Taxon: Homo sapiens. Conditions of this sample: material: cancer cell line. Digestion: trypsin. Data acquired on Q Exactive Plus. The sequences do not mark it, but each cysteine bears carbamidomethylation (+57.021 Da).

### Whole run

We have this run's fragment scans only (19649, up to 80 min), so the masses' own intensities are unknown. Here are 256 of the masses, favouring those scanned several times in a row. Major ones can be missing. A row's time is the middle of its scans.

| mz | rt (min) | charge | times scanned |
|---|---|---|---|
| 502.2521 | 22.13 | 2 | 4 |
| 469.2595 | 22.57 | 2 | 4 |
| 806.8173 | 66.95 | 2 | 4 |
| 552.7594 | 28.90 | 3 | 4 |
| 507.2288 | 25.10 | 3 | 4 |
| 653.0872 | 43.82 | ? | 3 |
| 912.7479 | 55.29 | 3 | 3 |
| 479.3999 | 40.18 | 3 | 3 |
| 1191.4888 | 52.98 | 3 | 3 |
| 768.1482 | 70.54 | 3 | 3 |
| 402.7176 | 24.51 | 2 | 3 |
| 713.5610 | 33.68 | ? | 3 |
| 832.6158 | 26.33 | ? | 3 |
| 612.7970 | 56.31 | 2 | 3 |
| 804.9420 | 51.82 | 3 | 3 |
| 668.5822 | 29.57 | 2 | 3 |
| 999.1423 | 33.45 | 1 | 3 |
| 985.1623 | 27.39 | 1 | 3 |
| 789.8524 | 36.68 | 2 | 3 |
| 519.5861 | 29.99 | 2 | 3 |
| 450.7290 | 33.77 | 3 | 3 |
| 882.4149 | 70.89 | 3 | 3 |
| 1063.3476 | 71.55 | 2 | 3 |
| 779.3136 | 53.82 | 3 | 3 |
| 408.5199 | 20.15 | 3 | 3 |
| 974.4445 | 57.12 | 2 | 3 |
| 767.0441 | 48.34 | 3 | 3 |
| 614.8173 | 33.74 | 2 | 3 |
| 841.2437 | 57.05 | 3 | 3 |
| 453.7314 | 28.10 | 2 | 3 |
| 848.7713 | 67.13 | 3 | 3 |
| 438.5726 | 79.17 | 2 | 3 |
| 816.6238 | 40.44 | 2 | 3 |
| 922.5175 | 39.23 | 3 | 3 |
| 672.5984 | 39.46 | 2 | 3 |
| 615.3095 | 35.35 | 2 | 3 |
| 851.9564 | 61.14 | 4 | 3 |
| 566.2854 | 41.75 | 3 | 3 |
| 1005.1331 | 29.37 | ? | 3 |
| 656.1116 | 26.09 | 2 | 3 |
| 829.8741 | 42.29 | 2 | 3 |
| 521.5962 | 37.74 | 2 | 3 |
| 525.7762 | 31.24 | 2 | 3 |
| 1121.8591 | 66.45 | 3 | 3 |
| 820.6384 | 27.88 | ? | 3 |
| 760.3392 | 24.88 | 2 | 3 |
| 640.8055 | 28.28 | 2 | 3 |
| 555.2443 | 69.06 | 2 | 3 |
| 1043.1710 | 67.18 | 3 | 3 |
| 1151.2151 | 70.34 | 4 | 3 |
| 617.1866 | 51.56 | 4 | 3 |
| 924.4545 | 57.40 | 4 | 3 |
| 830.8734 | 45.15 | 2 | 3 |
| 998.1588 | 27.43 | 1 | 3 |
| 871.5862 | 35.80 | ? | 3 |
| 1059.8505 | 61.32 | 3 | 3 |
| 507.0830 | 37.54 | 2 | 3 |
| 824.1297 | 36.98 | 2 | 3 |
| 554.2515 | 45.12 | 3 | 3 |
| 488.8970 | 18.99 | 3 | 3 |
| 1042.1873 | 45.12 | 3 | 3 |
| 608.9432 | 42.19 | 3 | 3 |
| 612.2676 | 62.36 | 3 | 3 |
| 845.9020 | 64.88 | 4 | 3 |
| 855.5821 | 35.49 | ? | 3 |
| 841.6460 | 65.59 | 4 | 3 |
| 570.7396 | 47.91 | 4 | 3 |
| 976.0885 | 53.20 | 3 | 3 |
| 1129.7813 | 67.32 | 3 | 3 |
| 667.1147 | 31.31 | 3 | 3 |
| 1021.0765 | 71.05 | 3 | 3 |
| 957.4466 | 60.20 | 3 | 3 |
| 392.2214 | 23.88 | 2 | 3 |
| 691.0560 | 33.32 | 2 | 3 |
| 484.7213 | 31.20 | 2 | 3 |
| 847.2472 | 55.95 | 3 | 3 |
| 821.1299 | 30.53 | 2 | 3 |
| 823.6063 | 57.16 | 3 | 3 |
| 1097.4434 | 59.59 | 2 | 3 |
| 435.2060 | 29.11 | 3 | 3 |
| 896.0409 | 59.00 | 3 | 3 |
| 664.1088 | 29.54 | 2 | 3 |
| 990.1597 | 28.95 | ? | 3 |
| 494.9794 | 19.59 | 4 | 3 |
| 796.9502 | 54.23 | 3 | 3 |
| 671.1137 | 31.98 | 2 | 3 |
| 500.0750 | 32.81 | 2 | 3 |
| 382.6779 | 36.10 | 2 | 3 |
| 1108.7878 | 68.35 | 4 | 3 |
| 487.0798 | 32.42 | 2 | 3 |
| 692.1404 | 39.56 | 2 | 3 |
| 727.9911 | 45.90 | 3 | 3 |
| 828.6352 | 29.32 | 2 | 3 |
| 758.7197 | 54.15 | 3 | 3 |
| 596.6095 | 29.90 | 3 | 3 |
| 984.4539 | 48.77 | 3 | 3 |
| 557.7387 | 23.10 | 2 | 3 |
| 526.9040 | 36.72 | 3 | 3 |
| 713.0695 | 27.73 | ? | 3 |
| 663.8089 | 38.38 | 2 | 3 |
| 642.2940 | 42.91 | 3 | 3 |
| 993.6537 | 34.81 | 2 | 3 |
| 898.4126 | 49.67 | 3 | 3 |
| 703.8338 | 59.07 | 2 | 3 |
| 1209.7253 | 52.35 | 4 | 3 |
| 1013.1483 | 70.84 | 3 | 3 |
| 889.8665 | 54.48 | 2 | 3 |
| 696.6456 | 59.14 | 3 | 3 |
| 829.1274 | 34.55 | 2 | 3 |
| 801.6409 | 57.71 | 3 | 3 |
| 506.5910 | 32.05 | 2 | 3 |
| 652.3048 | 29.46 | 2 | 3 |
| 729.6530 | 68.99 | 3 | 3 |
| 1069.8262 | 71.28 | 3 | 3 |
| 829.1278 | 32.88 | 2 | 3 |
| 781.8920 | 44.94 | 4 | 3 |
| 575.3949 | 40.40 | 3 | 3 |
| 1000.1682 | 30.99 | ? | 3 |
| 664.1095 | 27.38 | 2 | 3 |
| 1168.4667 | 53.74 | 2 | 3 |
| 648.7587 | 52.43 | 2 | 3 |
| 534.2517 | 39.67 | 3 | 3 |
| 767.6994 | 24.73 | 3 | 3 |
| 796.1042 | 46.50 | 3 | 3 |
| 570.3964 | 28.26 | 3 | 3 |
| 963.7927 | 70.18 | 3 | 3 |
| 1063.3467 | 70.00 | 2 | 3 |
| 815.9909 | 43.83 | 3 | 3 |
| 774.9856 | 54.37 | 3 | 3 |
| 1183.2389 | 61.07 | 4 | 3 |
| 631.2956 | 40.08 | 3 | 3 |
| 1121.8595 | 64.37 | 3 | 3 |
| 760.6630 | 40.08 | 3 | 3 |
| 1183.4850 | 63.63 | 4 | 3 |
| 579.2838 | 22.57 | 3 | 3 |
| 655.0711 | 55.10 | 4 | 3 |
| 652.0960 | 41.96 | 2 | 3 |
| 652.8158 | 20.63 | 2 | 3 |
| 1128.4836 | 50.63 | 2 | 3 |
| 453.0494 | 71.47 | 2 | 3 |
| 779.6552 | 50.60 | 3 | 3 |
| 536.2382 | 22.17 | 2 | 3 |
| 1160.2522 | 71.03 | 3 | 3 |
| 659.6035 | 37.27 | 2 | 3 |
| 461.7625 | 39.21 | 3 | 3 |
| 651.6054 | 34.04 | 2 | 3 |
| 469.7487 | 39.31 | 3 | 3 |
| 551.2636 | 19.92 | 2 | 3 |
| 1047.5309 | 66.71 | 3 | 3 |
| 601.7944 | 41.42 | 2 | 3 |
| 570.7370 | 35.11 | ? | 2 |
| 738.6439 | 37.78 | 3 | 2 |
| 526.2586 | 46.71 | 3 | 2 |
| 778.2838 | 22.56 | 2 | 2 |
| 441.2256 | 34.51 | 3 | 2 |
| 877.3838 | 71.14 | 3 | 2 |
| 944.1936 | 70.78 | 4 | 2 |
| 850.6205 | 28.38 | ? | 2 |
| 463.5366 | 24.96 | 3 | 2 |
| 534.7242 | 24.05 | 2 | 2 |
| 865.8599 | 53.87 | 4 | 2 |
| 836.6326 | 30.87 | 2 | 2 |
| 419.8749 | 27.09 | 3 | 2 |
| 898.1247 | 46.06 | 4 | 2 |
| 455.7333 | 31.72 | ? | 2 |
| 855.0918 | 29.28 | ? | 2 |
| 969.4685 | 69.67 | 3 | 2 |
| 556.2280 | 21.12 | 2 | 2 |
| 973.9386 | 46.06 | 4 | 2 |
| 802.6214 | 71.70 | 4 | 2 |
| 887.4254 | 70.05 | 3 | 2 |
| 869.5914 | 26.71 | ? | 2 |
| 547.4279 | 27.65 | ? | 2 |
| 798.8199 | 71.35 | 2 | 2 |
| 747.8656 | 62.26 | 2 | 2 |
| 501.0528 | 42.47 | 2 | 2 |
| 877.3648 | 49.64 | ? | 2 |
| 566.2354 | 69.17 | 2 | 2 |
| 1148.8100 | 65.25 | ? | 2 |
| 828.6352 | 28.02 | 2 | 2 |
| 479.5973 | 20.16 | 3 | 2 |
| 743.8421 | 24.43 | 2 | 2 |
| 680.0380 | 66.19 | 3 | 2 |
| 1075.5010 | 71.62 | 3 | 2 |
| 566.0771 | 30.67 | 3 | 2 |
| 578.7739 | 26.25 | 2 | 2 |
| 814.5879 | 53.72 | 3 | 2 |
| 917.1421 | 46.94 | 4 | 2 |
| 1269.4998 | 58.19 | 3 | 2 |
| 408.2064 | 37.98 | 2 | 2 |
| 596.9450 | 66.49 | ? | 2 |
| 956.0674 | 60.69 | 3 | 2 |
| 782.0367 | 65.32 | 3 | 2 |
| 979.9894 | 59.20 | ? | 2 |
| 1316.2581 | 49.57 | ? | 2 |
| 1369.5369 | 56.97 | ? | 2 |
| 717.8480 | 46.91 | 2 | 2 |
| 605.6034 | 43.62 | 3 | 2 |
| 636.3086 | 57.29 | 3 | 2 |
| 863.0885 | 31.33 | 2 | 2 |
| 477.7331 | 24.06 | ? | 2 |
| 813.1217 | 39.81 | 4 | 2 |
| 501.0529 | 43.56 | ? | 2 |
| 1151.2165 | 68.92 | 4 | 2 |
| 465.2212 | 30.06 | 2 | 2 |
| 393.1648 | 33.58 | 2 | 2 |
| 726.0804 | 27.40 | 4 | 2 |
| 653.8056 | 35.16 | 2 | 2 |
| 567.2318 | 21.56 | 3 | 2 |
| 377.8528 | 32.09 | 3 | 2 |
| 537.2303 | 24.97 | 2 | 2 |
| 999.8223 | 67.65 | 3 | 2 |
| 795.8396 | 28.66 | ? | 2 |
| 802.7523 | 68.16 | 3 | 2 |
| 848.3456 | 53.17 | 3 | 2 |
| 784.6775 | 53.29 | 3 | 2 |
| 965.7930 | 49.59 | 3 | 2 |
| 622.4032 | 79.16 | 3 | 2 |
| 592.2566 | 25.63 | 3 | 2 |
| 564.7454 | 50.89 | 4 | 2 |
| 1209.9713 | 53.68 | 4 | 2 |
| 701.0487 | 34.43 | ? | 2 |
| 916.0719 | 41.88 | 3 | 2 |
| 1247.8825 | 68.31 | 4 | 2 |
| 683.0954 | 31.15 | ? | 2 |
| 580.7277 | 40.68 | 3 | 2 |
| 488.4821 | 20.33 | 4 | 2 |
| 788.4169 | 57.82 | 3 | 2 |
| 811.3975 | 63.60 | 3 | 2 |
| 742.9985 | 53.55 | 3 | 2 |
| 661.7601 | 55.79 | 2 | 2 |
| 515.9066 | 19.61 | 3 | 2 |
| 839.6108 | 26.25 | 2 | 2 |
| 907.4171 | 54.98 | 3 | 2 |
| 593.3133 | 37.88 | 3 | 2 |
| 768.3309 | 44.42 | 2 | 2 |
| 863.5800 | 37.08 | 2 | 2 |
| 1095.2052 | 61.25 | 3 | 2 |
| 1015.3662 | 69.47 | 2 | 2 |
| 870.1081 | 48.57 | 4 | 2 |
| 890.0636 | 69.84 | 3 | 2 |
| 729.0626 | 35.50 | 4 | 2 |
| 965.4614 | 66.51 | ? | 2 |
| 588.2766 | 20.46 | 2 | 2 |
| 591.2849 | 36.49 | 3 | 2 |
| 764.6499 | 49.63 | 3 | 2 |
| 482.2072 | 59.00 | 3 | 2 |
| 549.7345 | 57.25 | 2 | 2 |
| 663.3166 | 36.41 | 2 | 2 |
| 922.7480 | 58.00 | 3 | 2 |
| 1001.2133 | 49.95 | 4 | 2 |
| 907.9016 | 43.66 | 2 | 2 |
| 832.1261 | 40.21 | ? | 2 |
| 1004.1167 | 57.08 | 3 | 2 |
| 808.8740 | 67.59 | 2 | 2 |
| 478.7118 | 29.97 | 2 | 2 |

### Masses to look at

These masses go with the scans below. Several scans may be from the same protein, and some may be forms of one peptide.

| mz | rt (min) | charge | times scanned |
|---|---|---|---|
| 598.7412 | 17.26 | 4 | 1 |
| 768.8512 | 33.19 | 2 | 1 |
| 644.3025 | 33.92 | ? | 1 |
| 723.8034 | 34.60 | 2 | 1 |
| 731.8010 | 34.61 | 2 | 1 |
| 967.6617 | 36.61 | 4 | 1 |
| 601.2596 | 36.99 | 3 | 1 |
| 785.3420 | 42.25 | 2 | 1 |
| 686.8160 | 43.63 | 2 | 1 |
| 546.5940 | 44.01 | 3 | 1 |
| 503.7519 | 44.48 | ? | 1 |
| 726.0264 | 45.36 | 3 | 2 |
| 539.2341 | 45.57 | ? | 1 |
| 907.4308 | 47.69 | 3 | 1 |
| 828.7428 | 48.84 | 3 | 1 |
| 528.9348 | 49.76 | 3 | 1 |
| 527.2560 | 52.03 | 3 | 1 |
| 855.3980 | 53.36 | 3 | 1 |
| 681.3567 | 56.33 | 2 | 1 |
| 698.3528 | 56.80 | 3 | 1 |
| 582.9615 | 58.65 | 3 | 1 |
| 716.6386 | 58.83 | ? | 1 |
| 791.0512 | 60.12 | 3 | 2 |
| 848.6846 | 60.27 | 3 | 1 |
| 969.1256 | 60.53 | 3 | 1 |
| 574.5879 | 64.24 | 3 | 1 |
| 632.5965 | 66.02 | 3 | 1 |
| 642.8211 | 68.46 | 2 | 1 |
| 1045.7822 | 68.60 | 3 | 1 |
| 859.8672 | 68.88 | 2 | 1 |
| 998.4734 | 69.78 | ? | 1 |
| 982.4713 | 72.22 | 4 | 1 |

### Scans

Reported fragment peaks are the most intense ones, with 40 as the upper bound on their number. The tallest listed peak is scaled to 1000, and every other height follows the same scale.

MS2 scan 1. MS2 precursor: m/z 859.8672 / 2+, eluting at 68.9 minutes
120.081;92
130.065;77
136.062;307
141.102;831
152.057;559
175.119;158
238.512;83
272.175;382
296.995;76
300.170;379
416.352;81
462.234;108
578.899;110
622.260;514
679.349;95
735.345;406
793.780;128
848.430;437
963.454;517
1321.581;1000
Rank 1: IWAS(+79.97)SMDLLCTADR (likely) / IWASS(+79.97)MDLLCTADR (long shot)
Protein: Tyrosine-protein phosphatase non-receptor type 13 (PTPN13, Q12923)
Interpreted peaks (best match): y1 +R (175.12); y4 +TAD (462.23); y5 +C (622.26); y6 +L (735.35); y7 +L (848.43); y8 +D (963.45); b2 +IW (300.17); y12-H3PO4 (1321.58); a2 (272.18)

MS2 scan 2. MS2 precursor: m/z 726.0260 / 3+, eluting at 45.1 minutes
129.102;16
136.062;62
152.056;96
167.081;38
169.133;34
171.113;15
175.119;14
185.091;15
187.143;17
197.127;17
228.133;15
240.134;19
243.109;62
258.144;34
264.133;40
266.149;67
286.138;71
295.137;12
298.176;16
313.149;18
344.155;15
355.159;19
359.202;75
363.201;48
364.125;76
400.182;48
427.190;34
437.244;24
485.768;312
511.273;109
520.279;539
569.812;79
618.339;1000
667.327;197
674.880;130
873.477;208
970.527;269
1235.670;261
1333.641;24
Rank 1: DGLNQTTIPVS(+79.97)PPSTTKPSR (near certain)
Protein: La-related protein 4 (LARP4, Q71RC2)
Interpreted peaks: y1 +R (175.12); y3 +PS (359.20); y8 (873.48); y8²⁺ (437.24); y9 +P (970.53); y9²⁺ (485.77); y12 +PVS(+79.97) (1333.64); y12²⁺ (667.33); b3 +DGL (286.14); b4 +N (400.18); y10-H3PO4²⁺ (520.28); y11-H3PO4²⁺ (569.81); y12-H3PO4 (1235.67); y12-H3PO4²⁺ (618.34); y13-H3PO4²⁺ (674.88); a3 (258.14); int. PS-H2O (167.08); int. PV-CO (169.13); int. GL (171.11); int. PS (185.09); int. PV (197.13); int. LN (228.13); int. NQ (243.11); int. NQT (344.16); int. PVS(+79.97) (364.13)

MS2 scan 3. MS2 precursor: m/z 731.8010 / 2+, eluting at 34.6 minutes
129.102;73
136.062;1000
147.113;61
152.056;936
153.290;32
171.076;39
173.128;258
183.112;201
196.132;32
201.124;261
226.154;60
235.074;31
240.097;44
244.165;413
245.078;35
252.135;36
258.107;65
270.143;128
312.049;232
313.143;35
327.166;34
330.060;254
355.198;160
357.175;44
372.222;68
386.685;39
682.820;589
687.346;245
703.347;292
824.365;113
Rank 1: VTSSMSS(+79.97)PSM(+15.99)QPK (likely) / VTSSMS(+79.97)SPSM(+15.99)QPK (long shot) / VTS(+79.97)SM(+15.99)SSPSMQPK (long shot)
Protein: Liprin-alpha-1 (PPFIA1, Q13136)
Interpreted peaks (best match): y1 +K (147.11); y2 +P (244.17); y3 +Q (372.22); y6 +PSM(+15.99) (703.35); b2 +VT (201.12); y1-H2O (129.10); y2-H2O (226.15); y3-NH3 (355.20); y7-H3PO4²⁺ (386.69); b2-H2O (183.11); b3-H2O (270.14); b4-H2O (357.18); a2 (173.13); precursor-H3PO4²⁺ (682.82); int. SM(+15.99) (235.07)

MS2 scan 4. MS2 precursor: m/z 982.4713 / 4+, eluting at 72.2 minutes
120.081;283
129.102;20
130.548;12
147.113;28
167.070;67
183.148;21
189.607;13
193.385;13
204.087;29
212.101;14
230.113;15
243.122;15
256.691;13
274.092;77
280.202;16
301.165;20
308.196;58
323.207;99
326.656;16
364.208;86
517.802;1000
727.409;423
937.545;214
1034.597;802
Rank 1: no confident match

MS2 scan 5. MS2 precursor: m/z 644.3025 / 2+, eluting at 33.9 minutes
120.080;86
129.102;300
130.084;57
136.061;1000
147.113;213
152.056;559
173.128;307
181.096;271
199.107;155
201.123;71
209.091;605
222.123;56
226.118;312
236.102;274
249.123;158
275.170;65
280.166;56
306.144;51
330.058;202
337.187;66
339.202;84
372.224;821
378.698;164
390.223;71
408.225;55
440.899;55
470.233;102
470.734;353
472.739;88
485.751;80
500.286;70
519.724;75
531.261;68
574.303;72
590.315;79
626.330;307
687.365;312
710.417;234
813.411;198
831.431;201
Rank 1: EPPSS(+79.97)PLQPQK (very likely)
Protein: La-related protein 4B (LARP4B, Q92615)
Interpreted peaks: y1 +K (147.11); y2 +Q (275.17); y3 +P (372.22); y4 +Q (500.29); y6 +PL (710.42); y9²⁺ +PSS(+79.97) (531.26); y1-H2O (129.10); y1-NH3 (130.08); y7-H3PO4²⁺ (390.22); b2-H2O (209.09); b3-H2O (306.14); a2 (199.11); int. PLQ (339.20)

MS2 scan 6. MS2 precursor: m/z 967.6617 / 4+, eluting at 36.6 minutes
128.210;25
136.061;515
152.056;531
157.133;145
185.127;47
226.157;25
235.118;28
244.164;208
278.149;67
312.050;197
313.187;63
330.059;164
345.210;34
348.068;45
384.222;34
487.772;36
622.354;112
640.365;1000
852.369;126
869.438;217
Rank 1: no peptide assigned

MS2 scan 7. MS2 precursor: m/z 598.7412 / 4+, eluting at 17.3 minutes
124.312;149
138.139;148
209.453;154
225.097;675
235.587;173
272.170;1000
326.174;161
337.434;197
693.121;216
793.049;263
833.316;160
Rank 1: SHSDASVGSHSSTESEHGSSS(+79.97)PR (toss-up)
Protein: Dynamin-binding protein (DNMBP, Q6XZF7), if the peptide is right
Interpreted peaks: y2 +PR (272.17); b2 +SH (225.10)

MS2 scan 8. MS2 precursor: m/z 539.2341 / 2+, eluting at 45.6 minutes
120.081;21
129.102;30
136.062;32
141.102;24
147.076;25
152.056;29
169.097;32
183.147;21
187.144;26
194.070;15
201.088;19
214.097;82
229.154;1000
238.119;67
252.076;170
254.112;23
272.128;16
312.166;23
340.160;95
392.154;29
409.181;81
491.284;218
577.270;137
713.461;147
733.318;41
Rank 1: SSPAGNS(+79.97)PAPL (toss-up)
Protein: Isoform 3 of Retrotransposon-derived protein PEG10 (PEG10, Q86TG7-3) (or a close relative), if the peptide is right
Interpreted peaks: y2 +PL (229.15); b3 +SSP (272.13); b3-H2O (254.11); a2 (147.08); int. PA-CO (141.10); int. PA (169.10); int. PAGN (340.16)

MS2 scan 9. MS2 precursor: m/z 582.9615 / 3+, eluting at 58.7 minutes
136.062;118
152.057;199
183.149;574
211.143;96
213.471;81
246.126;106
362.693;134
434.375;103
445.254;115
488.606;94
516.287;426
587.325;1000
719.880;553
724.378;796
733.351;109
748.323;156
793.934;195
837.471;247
Rank 1: PLGS(+79.97)GGFTLLHAAAAAGR (likely) / PLGSGGFT(+79.97)LLHAAAAAGR (long shot)
Protein: tRNA endonuclease ANKZF1 (ANKZF1, Q9H8Y5)
Interpreted peaks (best match): y5 (445.25); y6 +A (516.29); y7 +A (587.33); y8 +H (724.38); y8²⁺ (362.69); y9 +L (837.47); b2 +PL (211.14); y16-H3PO4²⁺ (719.88); a2 (183.15)

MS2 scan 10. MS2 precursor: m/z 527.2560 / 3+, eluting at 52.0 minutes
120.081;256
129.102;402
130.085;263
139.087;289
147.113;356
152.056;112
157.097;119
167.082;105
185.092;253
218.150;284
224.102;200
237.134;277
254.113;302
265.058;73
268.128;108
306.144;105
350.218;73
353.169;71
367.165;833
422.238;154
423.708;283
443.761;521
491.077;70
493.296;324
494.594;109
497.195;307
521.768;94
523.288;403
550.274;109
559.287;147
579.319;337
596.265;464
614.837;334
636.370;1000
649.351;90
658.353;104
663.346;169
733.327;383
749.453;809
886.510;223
Rank 1: S(+79.97)PSAGDVHILTGFAK (very likely)
Protein: Phosphatidylinositide phosphatase SAC2 (INPP5F, Q9Y2H2)
Interpreted peaks: y1 +K (147.11); y2 +A (218.15); y4 +GF (422.24); y5 +T (523.29); y6 +L (636.37); y7 +I (749.45); y8 +H (886.51); y8²⁺ (443.76); y9²⁺ +V (493.30); y11²⁺ +GD (579.32); y12²⁺ +A (614.84); y13²⁺ +S (658.35); b2 +S(+79.97)P (265.06); y1-H2O (129.10); y1-NH3 (130.09); y13-H2O²⁺ (649.35); b2-H3PO4 (167.08); b3-H3PO4 (254.11); b6-H3PO4 (497.20); b7-H3PO4 (596.27); b8-H3PO4 (733.33); b8-H3PO4²⁺ (367.17); b9-H3PO4²⁺ (423.71); b12-H3PO4²⁺ (559.29); precursor-H3PO4³⁺ (494.59); int. PS-CO (157.10); int. PS (185.09); int. VH (237.13); int. TGF (306.14); int. VHI (350.22); immonium F (120.08)

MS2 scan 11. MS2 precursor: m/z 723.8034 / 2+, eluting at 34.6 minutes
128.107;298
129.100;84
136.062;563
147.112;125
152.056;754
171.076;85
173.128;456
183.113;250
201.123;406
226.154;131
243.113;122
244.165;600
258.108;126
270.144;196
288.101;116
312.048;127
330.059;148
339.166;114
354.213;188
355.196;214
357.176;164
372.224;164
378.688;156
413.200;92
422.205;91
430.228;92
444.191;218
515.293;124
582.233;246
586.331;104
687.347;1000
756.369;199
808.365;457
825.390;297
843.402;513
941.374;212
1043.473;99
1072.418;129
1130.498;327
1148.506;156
Rank 1: VTSSMSS(+79.97)PSMQPK (near certain)
Protein: Liprin-alpha-1 (PPFIA1, Q13136)
Interpreted peaks: y1 +K (147.11); y2 +P (244.17); y3 +Q (372.22); y6 +PSM (687.35); y8 +SS(+79.97) (941.37); y9 +M (1072.42); b2 +VT (201.12); y1-H2O (129.10); y2-H2O (226.15); y3-H2O (354.21); y3-NH3 (355.20); y7-H3PO4 (756.37); y7-H3PO4²⁺ (378.69); y8-H3PO4 (843.40); y8-H3PO4²⁺ (422.21); y11-H3PO4 (1148.51); b2-H2O (183.11); b3-H2O (270.14); b4-H2O (357.18); a2 (173.13); int. PSMQ (444.19)

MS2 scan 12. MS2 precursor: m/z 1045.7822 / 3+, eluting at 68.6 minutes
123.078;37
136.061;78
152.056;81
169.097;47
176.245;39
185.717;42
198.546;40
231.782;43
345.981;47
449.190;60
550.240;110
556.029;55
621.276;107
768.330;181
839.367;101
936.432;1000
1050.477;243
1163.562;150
Rank 1: VPSS(+79.97)PSAWLNSEANYCELNPAFATGCGR (toss-up) / VPSSPS(+79.97)AWLNSEANYCELNPAFATGCGR (long shot) / VPS(+79.97)SPSAWLNSEANYCELNPAFATGCGR (long shot) / VPSSPSAWLNS(+79.97)EANYCELNPAFATGCGR (long shot)
Protein: Breast cancer anti-estrogen resistance protein 3 (BCAR3, O75815)
Interpreted peaks (best match): y4 (449.19); y5 +T (550.24); y6 +A (621.28); y9 +PAF (936.43); y10 +N (1050.48); y11 +L (1163.56); int. PA (169.10)

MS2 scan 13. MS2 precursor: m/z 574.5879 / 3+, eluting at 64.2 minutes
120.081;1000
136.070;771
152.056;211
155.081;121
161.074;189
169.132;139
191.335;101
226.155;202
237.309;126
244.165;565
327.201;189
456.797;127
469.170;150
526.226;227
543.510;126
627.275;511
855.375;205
Rank 1: GMYDGPVFDLTTT(+79.97)PK (very likely)
Protein: Isoform LCRMP-4 of Dihydropyrimidinase-related protein 3 (DPYSL3, Q14195-2) (or a close relative)
Interpreted peaks: y2 +PK (244.17); y4 +TT(+79.97) (526.23); y5 +T (627.28); y7 +DL (855.38); y2-H2O (226.16); y3-H3PO4 (327.20); a2 (161.07); int. GP (155.08); immonium F (120.08)

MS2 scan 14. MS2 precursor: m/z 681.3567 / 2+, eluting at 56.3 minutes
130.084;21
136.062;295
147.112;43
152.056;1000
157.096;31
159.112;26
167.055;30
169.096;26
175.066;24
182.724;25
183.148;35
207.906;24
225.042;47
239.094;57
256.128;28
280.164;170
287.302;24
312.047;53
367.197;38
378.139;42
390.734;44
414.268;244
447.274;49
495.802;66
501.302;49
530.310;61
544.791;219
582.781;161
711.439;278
Rank 1: VSSPLS(+79.97)PLSPGIK (near certain)
Protein: CTTNBP2 N-terminal-like protein (CTTNBP2NL, Q9P2B4)
Interpreted peaks: y1 +K (147.11); y4 +PGI (414.27); y5 +S (501.30); y7 +PL (711.44); y10²⁺ +PLS(+79.97) (544.79); y1-NH3 (130.08); y8-H3PO4²⁺ (390.73); y9-H3PO4²⁺ (447.27); y10-H3PO4²⁺ (495.80); b2-H2O (169.10); b3-H2O (256.13); a2 (159.11); int. PLS(+79.97) (378.14)

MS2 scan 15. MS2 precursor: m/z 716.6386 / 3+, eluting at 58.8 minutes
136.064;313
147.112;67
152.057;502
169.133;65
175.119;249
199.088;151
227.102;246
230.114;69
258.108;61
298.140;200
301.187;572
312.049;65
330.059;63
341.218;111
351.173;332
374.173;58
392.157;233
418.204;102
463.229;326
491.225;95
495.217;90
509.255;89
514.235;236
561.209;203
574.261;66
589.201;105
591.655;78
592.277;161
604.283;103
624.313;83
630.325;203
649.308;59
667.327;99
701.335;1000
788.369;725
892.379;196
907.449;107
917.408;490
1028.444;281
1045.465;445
Rank 1: (-17.03)-QNS(+79.97)PVTQDGIQESPWQDR (near certain)
Protein: Breast cancer anti-estrogen resistance protein 3 (BCAR3, O75815)
Interpreted peaks: y1 +R (175.12); y3 +QD (418.20); y4 +W (604.28); y5 +P (701.34); y5²⁺ (351.17); y6 +S (788.37); y7 +E (917.41); y8 +Q (1045.47); b5 (589.20); y8-NH3 (1028.44); y8-H2O²⁺ (514.24); b4-H3PO4 (392.16); b5-H3PO4 (491.23); b6-H3PO4 (592.28); b9-H3PO4 (892.38); a5 (561.21); int. TQ (230.11); int. QE (258.11)

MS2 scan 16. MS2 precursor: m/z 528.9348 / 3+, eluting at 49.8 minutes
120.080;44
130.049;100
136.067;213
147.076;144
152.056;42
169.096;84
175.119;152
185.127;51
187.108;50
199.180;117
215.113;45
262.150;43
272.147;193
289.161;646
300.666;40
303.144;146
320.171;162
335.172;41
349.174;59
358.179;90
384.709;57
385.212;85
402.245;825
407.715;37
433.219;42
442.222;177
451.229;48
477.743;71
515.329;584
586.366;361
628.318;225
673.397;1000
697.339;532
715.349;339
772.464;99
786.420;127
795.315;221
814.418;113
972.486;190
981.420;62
Rank 1: YRPAS(+79.97)ASVSALIGGR (near certain)
Protein: Isoform Crk-I of Adapter molecule crk (CRK, P46108-2)
Interpreted peaks: y1 +R (175.12); y3 +GG (289.16); y4 +I (402.25); y5 +L (515.33); y6 +A (586.37); y7 +S (673.40); y8 +V (772.46); b2 +YR (320.17); y2-NH3 (215.11); b2-NH3 (303.14); b6-H3PO4 (628.32); b7-H3PO4 (715.35); b7-H2O (795.32); b7-H3PO4²⁺ (358.18); b8-H3PO4 (814.42); b8-H3PO4²⁺ (407.72); b9-H2O (981.42); b9-H3PO4²⁺ (451.23); b10-H3PO4 (972.49); int. PA (169.10); int. AL (185.13); int. SV (187.11)

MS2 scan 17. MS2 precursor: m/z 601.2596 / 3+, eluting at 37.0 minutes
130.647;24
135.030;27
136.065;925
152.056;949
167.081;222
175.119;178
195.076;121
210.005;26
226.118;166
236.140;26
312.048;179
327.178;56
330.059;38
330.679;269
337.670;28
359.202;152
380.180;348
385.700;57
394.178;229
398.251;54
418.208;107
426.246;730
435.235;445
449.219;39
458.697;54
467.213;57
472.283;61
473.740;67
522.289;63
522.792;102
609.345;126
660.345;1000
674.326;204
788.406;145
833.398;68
Rank 1: RTS(+79.97)VPS(+79.97)PEQPQPYR (likely) / RT(+79.97)SVPS(+79.97)PEQPQPYR (long shot)
Protein: DENN domain-containing protein 1A (DENND1A, Q8TEH3)
Interpreted peaks (best match): y1 +R (175.12); y3 +PY (435.24); y5 +PQ (660.35); y5²⁺ (330.68); y6 +Q (788.41); y3-NH3 (418.21); b3-H3PO4 (327.18); b4-H3PO4 (426.25); b7-H3PO4²⁺ (394.18); b8-H3PO4²⁺ (458.70); int. QP (226.12)

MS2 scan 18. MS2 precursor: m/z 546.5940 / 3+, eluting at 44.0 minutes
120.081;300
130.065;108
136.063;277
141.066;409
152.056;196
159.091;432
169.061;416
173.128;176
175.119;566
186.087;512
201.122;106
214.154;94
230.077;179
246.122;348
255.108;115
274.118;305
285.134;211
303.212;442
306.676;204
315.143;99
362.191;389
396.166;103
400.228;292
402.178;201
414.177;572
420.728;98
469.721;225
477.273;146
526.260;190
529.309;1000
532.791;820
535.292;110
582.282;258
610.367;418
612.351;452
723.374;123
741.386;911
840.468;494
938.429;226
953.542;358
Rank 1: ANSWQLVET(+79.97)PEKR (near certain)
Protein: Disks large-associated protein 4 (DLGAP4, Q9Y2H0)
Interpreted peaks: y1 +R (175.12); y2 +K (303.21); y4 +PE (529.31); y7 +VET(+79.97) (938.43); y7²⁺ (469.72); y8²⁺ +L (526.26); b2 +AN (186.09); y5-H3PO4 (612.35); y5-H3PO4²⁺ (306.68); y6-H3PO4 (741.39); y7-H3PO4 (840.47); y7-H3PO4²⁺ (420.73); y8-H3PO4 (953.54); y8-H3PO4²⁺ (477.27); b2-NH3 (169.06); b3-H2O (255.11); int. SW-CO (246.12); int. SW (274.12); int. WQ (315.14); int. SWQ (402.18); immonium W (159.09)

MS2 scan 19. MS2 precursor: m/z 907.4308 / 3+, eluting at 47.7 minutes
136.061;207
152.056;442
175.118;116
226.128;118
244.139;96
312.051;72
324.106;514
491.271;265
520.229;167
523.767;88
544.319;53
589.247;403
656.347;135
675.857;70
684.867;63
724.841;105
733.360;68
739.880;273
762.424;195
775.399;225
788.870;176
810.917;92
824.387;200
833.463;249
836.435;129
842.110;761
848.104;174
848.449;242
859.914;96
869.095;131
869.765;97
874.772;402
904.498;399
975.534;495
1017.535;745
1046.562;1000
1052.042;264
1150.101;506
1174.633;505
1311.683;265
Rank 1: RS(+79.97)PVS(+79.97)PQLQQQHQAAAAAFLQQR (near certain)
Protein: Cytoplasmic polyadenylation element-binding protein 2 (CPEB2, Q7Z5Q1)
Interpreted peaks: y1 +R (175.12); y4 +LQQ (544.32); y6 +AF (762.42); y7 +A (833.46); y8 +A (904.50); y9 +A (975.53); y10 +A (1046.56); y11 +Q (1174.63); y12 +H (1311.68); y12²⁺ (656.35); y18²⁺ (1017.54); b2 +RS(+79.97) (324.11); b4 +PV (520.23); y19-H3PO4²⁺ (1052.04); y21-H3PO4²⁺ (1150.10); b2-H3PO4 (226.13); b5-H3PO4 (589.25); b12-H3PO4²⁺ (724.84); b13-H3PO4²⁺ (788.87); b14-H3PO4²⁺ (824.39); b15-H3PO4²⁺ (859.91); precursor-H3PO4³⁺ (874.77)

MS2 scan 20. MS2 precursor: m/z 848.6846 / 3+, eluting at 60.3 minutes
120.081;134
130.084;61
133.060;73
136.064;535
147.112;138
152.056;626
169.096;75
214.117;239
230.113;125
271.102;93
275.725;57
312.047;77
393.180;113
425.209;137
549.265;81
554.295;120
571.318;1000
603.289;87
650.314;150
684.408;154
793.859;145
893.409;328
Rank 1: VNLWKSDS(+79.97)S(+79.97)LETMENTGVMDK (long shot) / VNLWKS(+79.97)DSS(+79.97)LETMENTGVMDK (long shot) / VNLWKS(+79.97)DS(+79.97)SLETMENTGVMDK (long shot) / VNLWKSDSS(+79.97)LET(+79.97)MENTGVMDK (long shot)
Protein: Phosphatidylinositide phosphatase SAC2 (INPP5F, Q9Y2H2), if the peptide is right
Interpreted peaks (best match): y1 +K (147.11); y3 +MD (393.18); y5 +GV (549.27); y6 +T (650.31); y8 +EN (893.41); b2 +VN (214.12); y1-NH3 (130.08)

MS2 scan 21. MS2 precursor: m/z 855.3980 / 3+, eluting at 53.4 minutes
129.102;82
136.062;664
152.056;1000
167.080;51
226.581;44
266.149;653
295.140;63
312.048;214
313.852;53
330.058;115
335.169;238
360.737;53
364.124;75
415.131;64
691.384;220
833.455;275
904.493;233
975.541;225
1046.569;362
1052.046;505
Relative to scan 19, the neutral mass is about 156.10 Da lighter. The peaks in common include that scan's y7, y8 and y10. Shifted by that mass: that scan's b4 to 364.12 (b3 here).
Rank 1: S(+79.97)PVS(+79.97)PQLQQQHQAAAAAFLQQR (very likely)
Protein: Cytoplasmic polyadenylation element-binding protein 2 (CPEB2, Q7Z5Q1)
Interpreted peaks: y5 (691.38); y7 +AA (833.46); y8 +A (904.49); y10 +AA (1046.57); b3 +S(+79.97)PV (364.12); y19-H3PO4²⁺ (1052.05); b2-H3PO4 (167.08); b3-H3PO4 (266.15)

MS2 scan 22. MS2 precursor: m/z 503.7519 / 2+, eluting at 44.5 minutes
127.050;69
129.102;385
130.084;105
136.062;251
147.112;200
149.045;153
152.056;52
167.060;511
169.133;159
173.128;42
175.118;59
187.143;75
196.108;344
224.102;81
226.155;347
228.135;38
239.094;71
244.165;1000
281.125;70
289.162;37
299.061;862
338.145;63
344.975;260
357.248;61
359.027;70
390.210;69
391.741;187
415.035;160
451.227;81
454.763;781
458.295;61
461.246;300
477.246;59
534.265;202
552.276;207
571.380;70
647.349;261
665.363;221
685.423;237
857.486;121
Rank 1: GS(+79.97)PNLTLPK (near certain)
Protein: Tyrosine-protein phosphatase non-receptor type 13 (PTPN13, Q12923)
Interpreted peaks: y1 +K (147.11); y2 +P (244.17); y3 +L (357.25); y4 +T (458.30); y5 +L (571.38); y6 +N (685.42); y7²⁺ +P (391.74); y1-H2O (129.10); y1-NH3 (130.08); y2-H2O (226.16); b2-H3PO4 (127.05); b3-H3PO4 (224.10); b4-H3PO4 (338.15); b5-H3PO4 (451.23); b6-H3PO4 (552.28); b7-H3PO4 (665.36); precursor-H3PO4²⁺ (454.76); int. NL (228.14)

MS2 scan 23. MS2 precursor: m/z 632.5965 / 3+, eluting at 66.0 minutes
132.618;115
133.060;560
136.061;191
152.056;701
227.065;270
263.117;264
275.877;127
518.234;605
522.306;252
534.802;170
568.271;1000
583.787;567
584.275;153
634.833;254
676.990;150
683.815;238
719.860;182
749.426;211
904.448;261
Rank 1: DQSTS(+79.97)MS(+79.97)HINLLFSR (toss-up) / DQS(+79.97)TSMS(+79.97)HINLLFSR (long shot) / DQST(+79.97)SMS(+79.97)HINLLFSR (long shot)
Protein: Protein FAM171A1 (FAM171A1, Q5VUB5)
Interpreted peaks (best match): y4 (522.31); y6 +NL (749.43); y9²⁺ +S(+79.97)HI (583.79); y9-H3PO4²⁺ (534.80); y11-H3PO4²⁺ (683.82); b2-NH3 (227.07)

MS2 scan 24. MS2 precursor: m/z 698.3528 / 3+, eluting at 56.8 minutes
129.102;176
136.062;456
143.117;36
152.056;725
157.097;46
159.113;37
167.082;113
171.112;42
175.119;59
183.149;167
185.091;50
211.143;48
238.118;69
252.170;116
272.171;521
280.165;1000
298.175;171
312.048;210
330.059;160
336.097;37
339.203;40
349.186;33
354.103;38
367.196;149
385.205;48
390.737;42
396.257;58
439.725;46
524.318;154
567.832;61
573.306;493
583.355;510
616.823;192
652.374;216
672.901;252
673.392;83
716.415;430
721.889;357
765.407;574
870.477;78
Rank 1: VSS(+79.97)PLSPLSPGIKS(+79.97)PTIPR (likely) / VS(+79.97)SPLSPLSPGIKS(+79.97)PTIPR (long shot)
Protein: CTTNBP2 N-terminal-like protein (CTTNBP2NL, Q9P2B4)
Interpreted peaks (best match): y1 +R (175.12); y2 +P (272.17); y5 +PTI (583.36); y7²⁺ +KS(+79.97) (439.73); y10²⁺ +PGI (573.31); y11²⁺ +S (616.82); y13²⁺ +PL (721.89); y14²⁺ +S (765.41); y16²⁺ +PL (870.48); b3 +VSS(+79.97) (354.10); y6-H3PO4 (652.37); y7-H3PO4²⁺ (390.74); y10-H3PO4²⁺ (524.32); y11-H3PO4²⁺ (567.83); y13-H3PO4²⁺ (672.90); y14-H3PO4²⁺ (716.42); b3-H2O (336.10); a2 (159.11); int. GI-CO (143.12); int. SP-CO (157.10); int. SP-H2O (167.08); int. GI (171.11); int. PL-CO (183.15); int. SP (185.09); int. PL (211.14); int. PLS-H2O (280.17); int. PLS (298.18); int. SPLS (385.21); int. PGIK (396.26)

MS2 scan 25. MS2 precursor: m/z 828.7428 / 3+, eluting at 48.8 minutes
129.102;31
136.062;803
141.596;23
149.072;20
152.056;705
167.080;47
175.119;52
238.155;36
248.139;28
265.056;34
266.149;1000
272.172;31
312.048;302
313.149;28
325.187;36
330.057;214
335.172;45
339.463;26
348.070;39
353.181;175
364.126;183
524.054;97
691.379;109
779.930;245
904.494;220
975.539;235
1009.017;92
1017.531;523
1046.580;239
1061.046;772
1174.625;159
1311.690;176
Against scan 21, this peptide measures about 79.97 Da lighter. Shared peaks include that scan's b3, y5, y8 and y10.
Rank 1: S(+79.97)PVSPQLQQQHQAAAAAFLQQR (very likely)
Protein: Cytoplasmic polyadenylation element-binding protein 2 (CPEB2, Q7Z5Q1)
Interpreted peaks: y1 +R (175.12); y5 (691.38); y8 +AAA (904.49); y9 +A (975.54); y10 +A (1046.58); y11 +Q (1174.63); y12 +H (1311.69); y18²⁺ (1017.53); y19²⁺ +S (1061.05); b2 +S(+79.97)P (265.06); b3 +V (364.13); y18-NH3²⁺ (1009.02); b2-H3PO4 (167.08); b3-H3PO4 (266.15); b4-H3PO4 (353.18); int. SPQ (313.15)

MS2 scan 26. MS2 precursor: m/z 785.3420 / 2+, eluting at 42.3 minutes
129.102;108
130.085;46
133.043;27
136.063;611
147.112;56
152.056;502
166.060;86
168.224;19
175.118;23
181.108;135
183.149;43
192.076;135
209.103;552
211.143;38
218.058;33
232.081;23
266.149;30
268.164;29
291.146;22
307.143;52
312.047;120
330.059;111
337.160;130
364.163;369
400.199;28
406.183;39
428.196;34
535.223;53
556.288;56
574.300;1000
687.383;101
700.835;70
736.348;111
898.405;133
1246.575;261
Rank 1: AHQS(+79.97)ESYLPIGCK (likely) / AHQSES(+79.97)YLPIGCK (long shot)
Protein: Breast cancer anti-estrogen resistance protein 3 (BCAR3, O75815)
Interpreted peaks (best match): y1 +K (147.11); y2 +C (307.14); y3 +G (364.16); y5 +PI (574.30); y6 +L (687.38); b2 +AH (209.10); b3 +Q (337.16); y1-H2O (129.10); y1-NH3 (130.09); y12-H3PO4²⁺ (700.84); b4-H3PO4 (406.18); b5-H3PO4 (535.22); b8-H3PO4 (898.41); a2 (181.11); precursor-H3PO4²⁺ (736.35); int. LP-CO (183.15); int. LP (211.14); int. GC (218.06); int. PIG (268.16); int. PIGC (428.20); immonium C(cam) (133.04)

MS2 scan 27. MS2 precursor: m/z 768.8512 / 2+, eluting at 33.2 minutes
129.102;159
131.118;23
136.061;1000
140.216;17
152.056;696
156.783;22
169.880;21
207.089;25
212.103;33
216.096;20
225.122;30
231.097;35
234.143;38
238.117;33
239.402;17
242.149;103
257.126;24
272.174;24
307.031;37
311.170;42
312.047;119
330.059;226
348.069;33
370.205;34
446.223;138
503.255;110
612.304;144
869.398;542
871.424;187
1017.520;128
Rank 1: LQQTVPADAS(+79.97)PDSK (very likely)
Protein: E3 ubiquitin-protein ligase Topors (TOPORS, Q9NS56)
Interpreted peaks: y2 +SK (234.14); y4 +PD (446.22); b2 +LQ (242.15); b3 +Q (370.21); y1-H2O (129.10); y9-H3PO4 (869.40); b2-NH3 (225.12)

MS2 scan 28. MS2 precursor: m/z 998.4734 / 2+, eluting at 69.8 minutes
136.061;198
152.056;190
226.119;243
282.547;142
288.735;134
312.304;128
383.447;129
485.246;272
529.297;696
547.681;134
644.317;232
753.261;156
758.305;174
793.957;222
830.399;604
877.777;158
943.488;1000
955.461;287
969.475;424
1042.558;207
Rank 1: ISVGSDS(+79.97)DLVIWDPDAVK (long shot) / ISVGS(+79.97)DSDLVIWDPDAVK (long shot) / IS(+79.97)VGSDSDLVIWDPDAVK (long shot)
Protein: Isoform LCRMP-4 of Dihydropyrimidinase-related protein 3 (DPYSL3, Q14195-2) (or a close relative)
Interpreted peaks (best match): y5 (529.30); y6 +D (644.32); y7 +W (830.40); y8 +I (943.49); y9 +V (1042.56); b10-H3PO4 (955.46)

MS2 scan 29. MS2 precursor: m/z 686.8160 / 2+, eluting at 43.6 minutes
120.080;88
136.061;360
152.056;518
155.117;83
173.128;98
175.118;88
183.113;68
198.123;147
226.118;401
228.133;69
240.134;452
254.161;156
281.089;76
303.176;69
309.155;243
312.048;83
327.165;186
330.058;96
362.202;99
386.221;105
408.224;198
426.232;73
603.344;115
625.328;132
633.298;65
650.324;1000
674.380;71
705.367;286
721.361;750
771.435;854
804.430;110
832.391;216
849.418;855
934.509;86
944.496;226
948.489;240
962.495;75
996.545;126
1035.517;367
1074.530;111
Rank 1: S(+79.97)LGSVQAPSYGAR (near certain)
Protein: Keratin, type I cytoskeletal 18 (KRT18, P05783) (or a close relative)
Interpreted peaks: y1 +R (175.12); y3 +GA (303.18); y6 +PSY (650.32); y7 +A (721.36); y8 +Q (849.42); y9 +V (948.49); y10 +S (1035.52); b2 +S(+79.97)L (281.09); y6-NH3 (633.30); y8-NH3 (832.39); y11-H2O (1074.53); b2-H3PO4 (183.11); b3-H3PO4 (240.13); b4-H3PO4 (327.17); b5-H3PO4 (426.23); b7-H3PO4 (625.33); int. VQ (228.13)

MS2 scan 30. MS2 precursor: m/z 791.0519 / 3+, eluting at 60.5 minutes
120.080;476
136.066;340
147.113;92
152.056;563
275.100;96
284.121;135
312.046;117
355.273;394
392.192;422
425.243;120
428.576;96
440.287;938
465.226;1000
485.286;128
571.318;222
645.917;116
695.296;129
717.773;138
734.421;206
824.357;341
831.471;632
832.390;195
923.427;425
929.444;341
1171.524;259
Rank 1: ISFPPSCPDAVVATPPGAS(+79.97)PPVK (toss-up)
Protein: Actin filament-associated protein 1-like 2 (AFAP1L2, Q8N4X5), if the peptide is right
Interpreted peaks: y1 +K (147.11); y4 +PPV (440.29); y8 (832.39); y9 +P (929.44); y9²⁺ (465.23); b11 (1171.52); y8-H3PO4 (734.42); y9-H3PO4 (831.47); int. PDA (284.12); immonium F (120.08)

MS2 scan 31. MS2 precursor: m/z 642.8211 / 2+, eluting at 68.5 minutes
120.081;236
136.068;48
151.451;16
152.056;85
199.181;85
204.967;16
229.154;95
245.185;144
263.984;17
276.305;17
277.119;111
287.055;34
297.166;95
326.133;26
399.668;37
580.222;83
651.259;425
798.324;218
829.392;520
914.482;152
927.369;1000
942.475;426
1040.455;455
Rank 1: RAS(+79.97)GQAFELIL (near certain)
Protein: Stathmin (STMN1, P16949) (or a close relative)
Interpreted peaks: y2 +IL (245.19); b5 (580.22); b6 +A (651.26); b6²⁺ (326.13); b7 +F (798.32); b7²⁺ (399.67); b8 +E (927.37); b9 +L (1040.46); b3-H3PO4 (297.17); b8-H3PO4 (829.39); b9-H3PO4 (942.48); int. FE (277.12); immonium F (120.08)

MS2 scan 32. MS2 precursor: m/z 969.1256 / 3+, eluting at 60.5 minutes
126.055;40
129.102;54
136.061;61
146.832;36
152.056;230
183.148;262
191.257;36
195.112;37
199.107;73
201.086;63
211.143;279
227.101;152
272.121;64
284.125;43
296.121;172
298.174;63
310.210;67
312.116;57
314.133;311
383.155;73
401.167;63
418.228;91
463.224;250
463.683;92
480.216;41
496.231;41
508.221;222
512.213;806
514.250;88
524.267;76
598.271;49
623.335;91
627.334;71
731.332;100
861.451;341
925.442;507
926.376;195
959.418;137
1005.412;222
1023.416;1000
Rank 1: EAEALLQSM(+15.99)GLTPESPIVPPPM(+15.99)S(+79.97)PSSK (very likely)
Protein: Isoform 2B of Cytoplasmic dynein 1 intermediate chain 2 (DYNC1I2, Q13409-2)
Interpreted peaks: y4 (418.23); y8 (926.38); y8²⁺ (463.68); y9 +P (1023.42); y9²⁺ (512.21); b2 +EA (201.09); b4 +EA (401.17); b5 +L (514.25); b6 +L (627.33); y1-H2O (129.10); y7-H3PO4 (731.33); y9-H3PO4 (925.44); y9-CH4SO (959.42); y9-H2O (1005.41); y9-H3PO4²⁺ (463.22); y9-CH4SO²⁺ (480.22); b3-H2O (312.12); b4-H2O (383.16); int. PI-CO (183.15); int. PP (195.11); int. TP (199.11); int. PI (211.14); int. PE (227.10); int. AEA (272.12); int. PES-H2O (296.12); int. SPI (298.17); int. PIV (310.21); int. PES (314.13); int. PESPI (524.27); int. PESPIV (623.34)

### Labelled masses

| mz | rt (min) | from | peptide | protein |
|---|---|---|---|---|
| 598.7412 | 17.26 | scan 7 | SHSDASVGSHSSTESEHGSSS(+79.97)PR (only a guess) | DNMBP, if the peptide is right |
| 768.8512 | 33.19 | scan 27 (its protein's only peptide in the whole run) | LQQTVPADAS(+79.97)PDSK | TOPORS (rests on one peptide) |
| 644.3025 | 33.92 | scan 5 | EPPSS(+79.97)PLQPQK | LARP4B |
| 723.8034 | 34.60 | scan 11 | VTSSMSS(+79.97)PSMQPK | PPFIA1 |
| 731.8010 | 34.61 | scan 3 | VTSSMSS(+79.97)PSM(+15.99)QPK (site uncertain) | PPFIA1 |
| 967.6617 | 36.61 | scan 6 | no label | - |
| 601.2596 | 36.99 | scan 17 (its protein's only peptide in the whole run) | RTS(+79.97)VPS(+79.97)PEQPQPYR (site uncertain) | DENND1A (rests on one peptide) |
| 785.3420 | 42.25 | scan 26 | AHQS(+79.97)ESYLPIGCK (site uncertain) | BCAR3 |
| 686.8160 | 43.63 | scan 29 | S(+79.97)LGSVQAPSYGAR | KRT18 (or a close relative) |
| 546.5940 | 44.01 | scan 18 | ANSWQLVET(+79.97)PEKR | DLGAP4 |
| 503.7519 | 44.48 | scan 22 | GS(+79.97)PNLTLPK | PTPN13 |
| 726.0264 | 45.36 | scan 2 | DGLNQTTIPVS(+79.97)PPSTTKPSR | LARP4 |
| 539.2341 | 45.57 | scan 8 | SSPAGNS(+79.97)PAPL (uncertain) | PEG10 (or a close relative), if the peptide is right |
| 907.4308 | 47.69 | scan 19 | RS(+79.97)PVS(+79.97)PQLQQQHQAAAAAFLQQR | CPEB2 |
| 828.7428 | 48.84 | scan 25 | S(+79.97)PVSPQLQQQHQAAAAAFLQQR | CPEB2 |
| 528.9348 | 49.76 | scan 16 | YRPAS(+79.97)ASVSALIGGR | CRK |
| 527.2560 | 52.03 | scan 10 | S(+79.97)PSAGDVHILTGFAK | INPP5F |
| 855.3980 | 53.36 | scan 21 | S(+79.97)PVS(+79.97)PQLQQQHQAAAAAFLQQR | CPEB2 |
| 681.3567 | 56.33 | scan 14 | VSSPLS(+79.97)PLSPGIK | CTTNBP2NL |
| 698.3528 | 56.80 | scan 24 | VSS(+79.97)PLSPLSPGIKS(+79.97)PTIPR (site uncertain) | CTTNBP2NL |
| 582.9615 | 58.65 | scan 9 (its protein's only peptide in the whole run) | PLGS(+79.97)GGFTLLHAAAAAGR (site uncertain) | ANKZF1 (rests on one peptide) |
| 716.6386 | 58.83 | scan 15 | (-17.03)-QNS(+79.97)PVTQDGIQESPWQDR | BCAR3 |
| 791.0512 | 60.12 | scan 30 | ISFPPSCPDAVVATPPGAS(+79.97)PPVK (uncertain) | AFAP1L2, if the peptide is right |
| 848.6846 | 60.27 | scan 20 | VNLWKSDS(+79.97)S(+79.97)LETMENTGVMDK (only a guess) | INPP5F, if the peptide is right |
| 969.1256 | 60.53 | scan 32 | EAEALLQSM(+15.99)GLTPESPIVPPPM(+15.99)S(+79.97)PSSK | DYNC1I2 |
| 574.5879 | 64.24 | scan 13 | GMYDGPVFDLTTT(+79.97)PK | DPYSL3 (or a close relative) |
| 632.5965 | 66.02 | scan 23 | DQSTS(+79.97)MS(+79.97)HINLLFSR (site uncertain) | FAM171A1 |
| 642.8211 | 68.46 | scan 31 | RAS(+79.97)GQAFELIL | STMN1 (or a close relative) |
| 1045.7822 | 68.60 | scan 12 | VPSS(+79.97)PSAWLNSEANYCELNPAFATGCGR (site uncertain) | BCAR3 |
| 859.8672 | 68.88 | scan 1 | IWAS(+79.97)SMDLLCTADR (site uncertain) | PTPN13 |
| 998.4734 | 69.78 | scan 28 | ISVGSDS(+79.97)DLVIWDPDAVK (site uncertain) | DPYSL3 (or a close relative) |
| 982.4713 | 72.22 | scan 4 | no label | - |

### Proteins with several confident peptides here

- Scans 1 and 22: 2 peptides of Tyrosine-protein phosphatase non-receptor type 13 (PTPN13, Q12923). These scans cover residues 298-311 and 2031-2039 of its 2485 residues.
- Scans 12, 15 and 26: 3 peptides of Breast cancer anti-estrogen resistance protein 3 (BCAR3, O75815). These scans cover residues 81-98, 335-347 and 415-442 of its 825 residues.
- Scans 13 and 28: 2 peptides of Isoform LCRMP-4 of Dihydropyrimidinase-related protein 3 (DPYSL3, Q14195-2). These scans cover residues 515-532 and 611-625 of its 684 residues. Each could also come from a close relative.
- Scans 14 and 24: 2 peptides of CTTNBP2 N-terminal-like protein (CTTNBP2NL, Q9P2B4). These scans cover residues 555-573 of its 639 residues.
- Scans 19, 21 and 25: 2 peptides of Cytoplasmic polyadenylation element-binding protein 2 (CPEB2, Q7Z5Q1). These scans cover residues 88-110 of its 589 residues.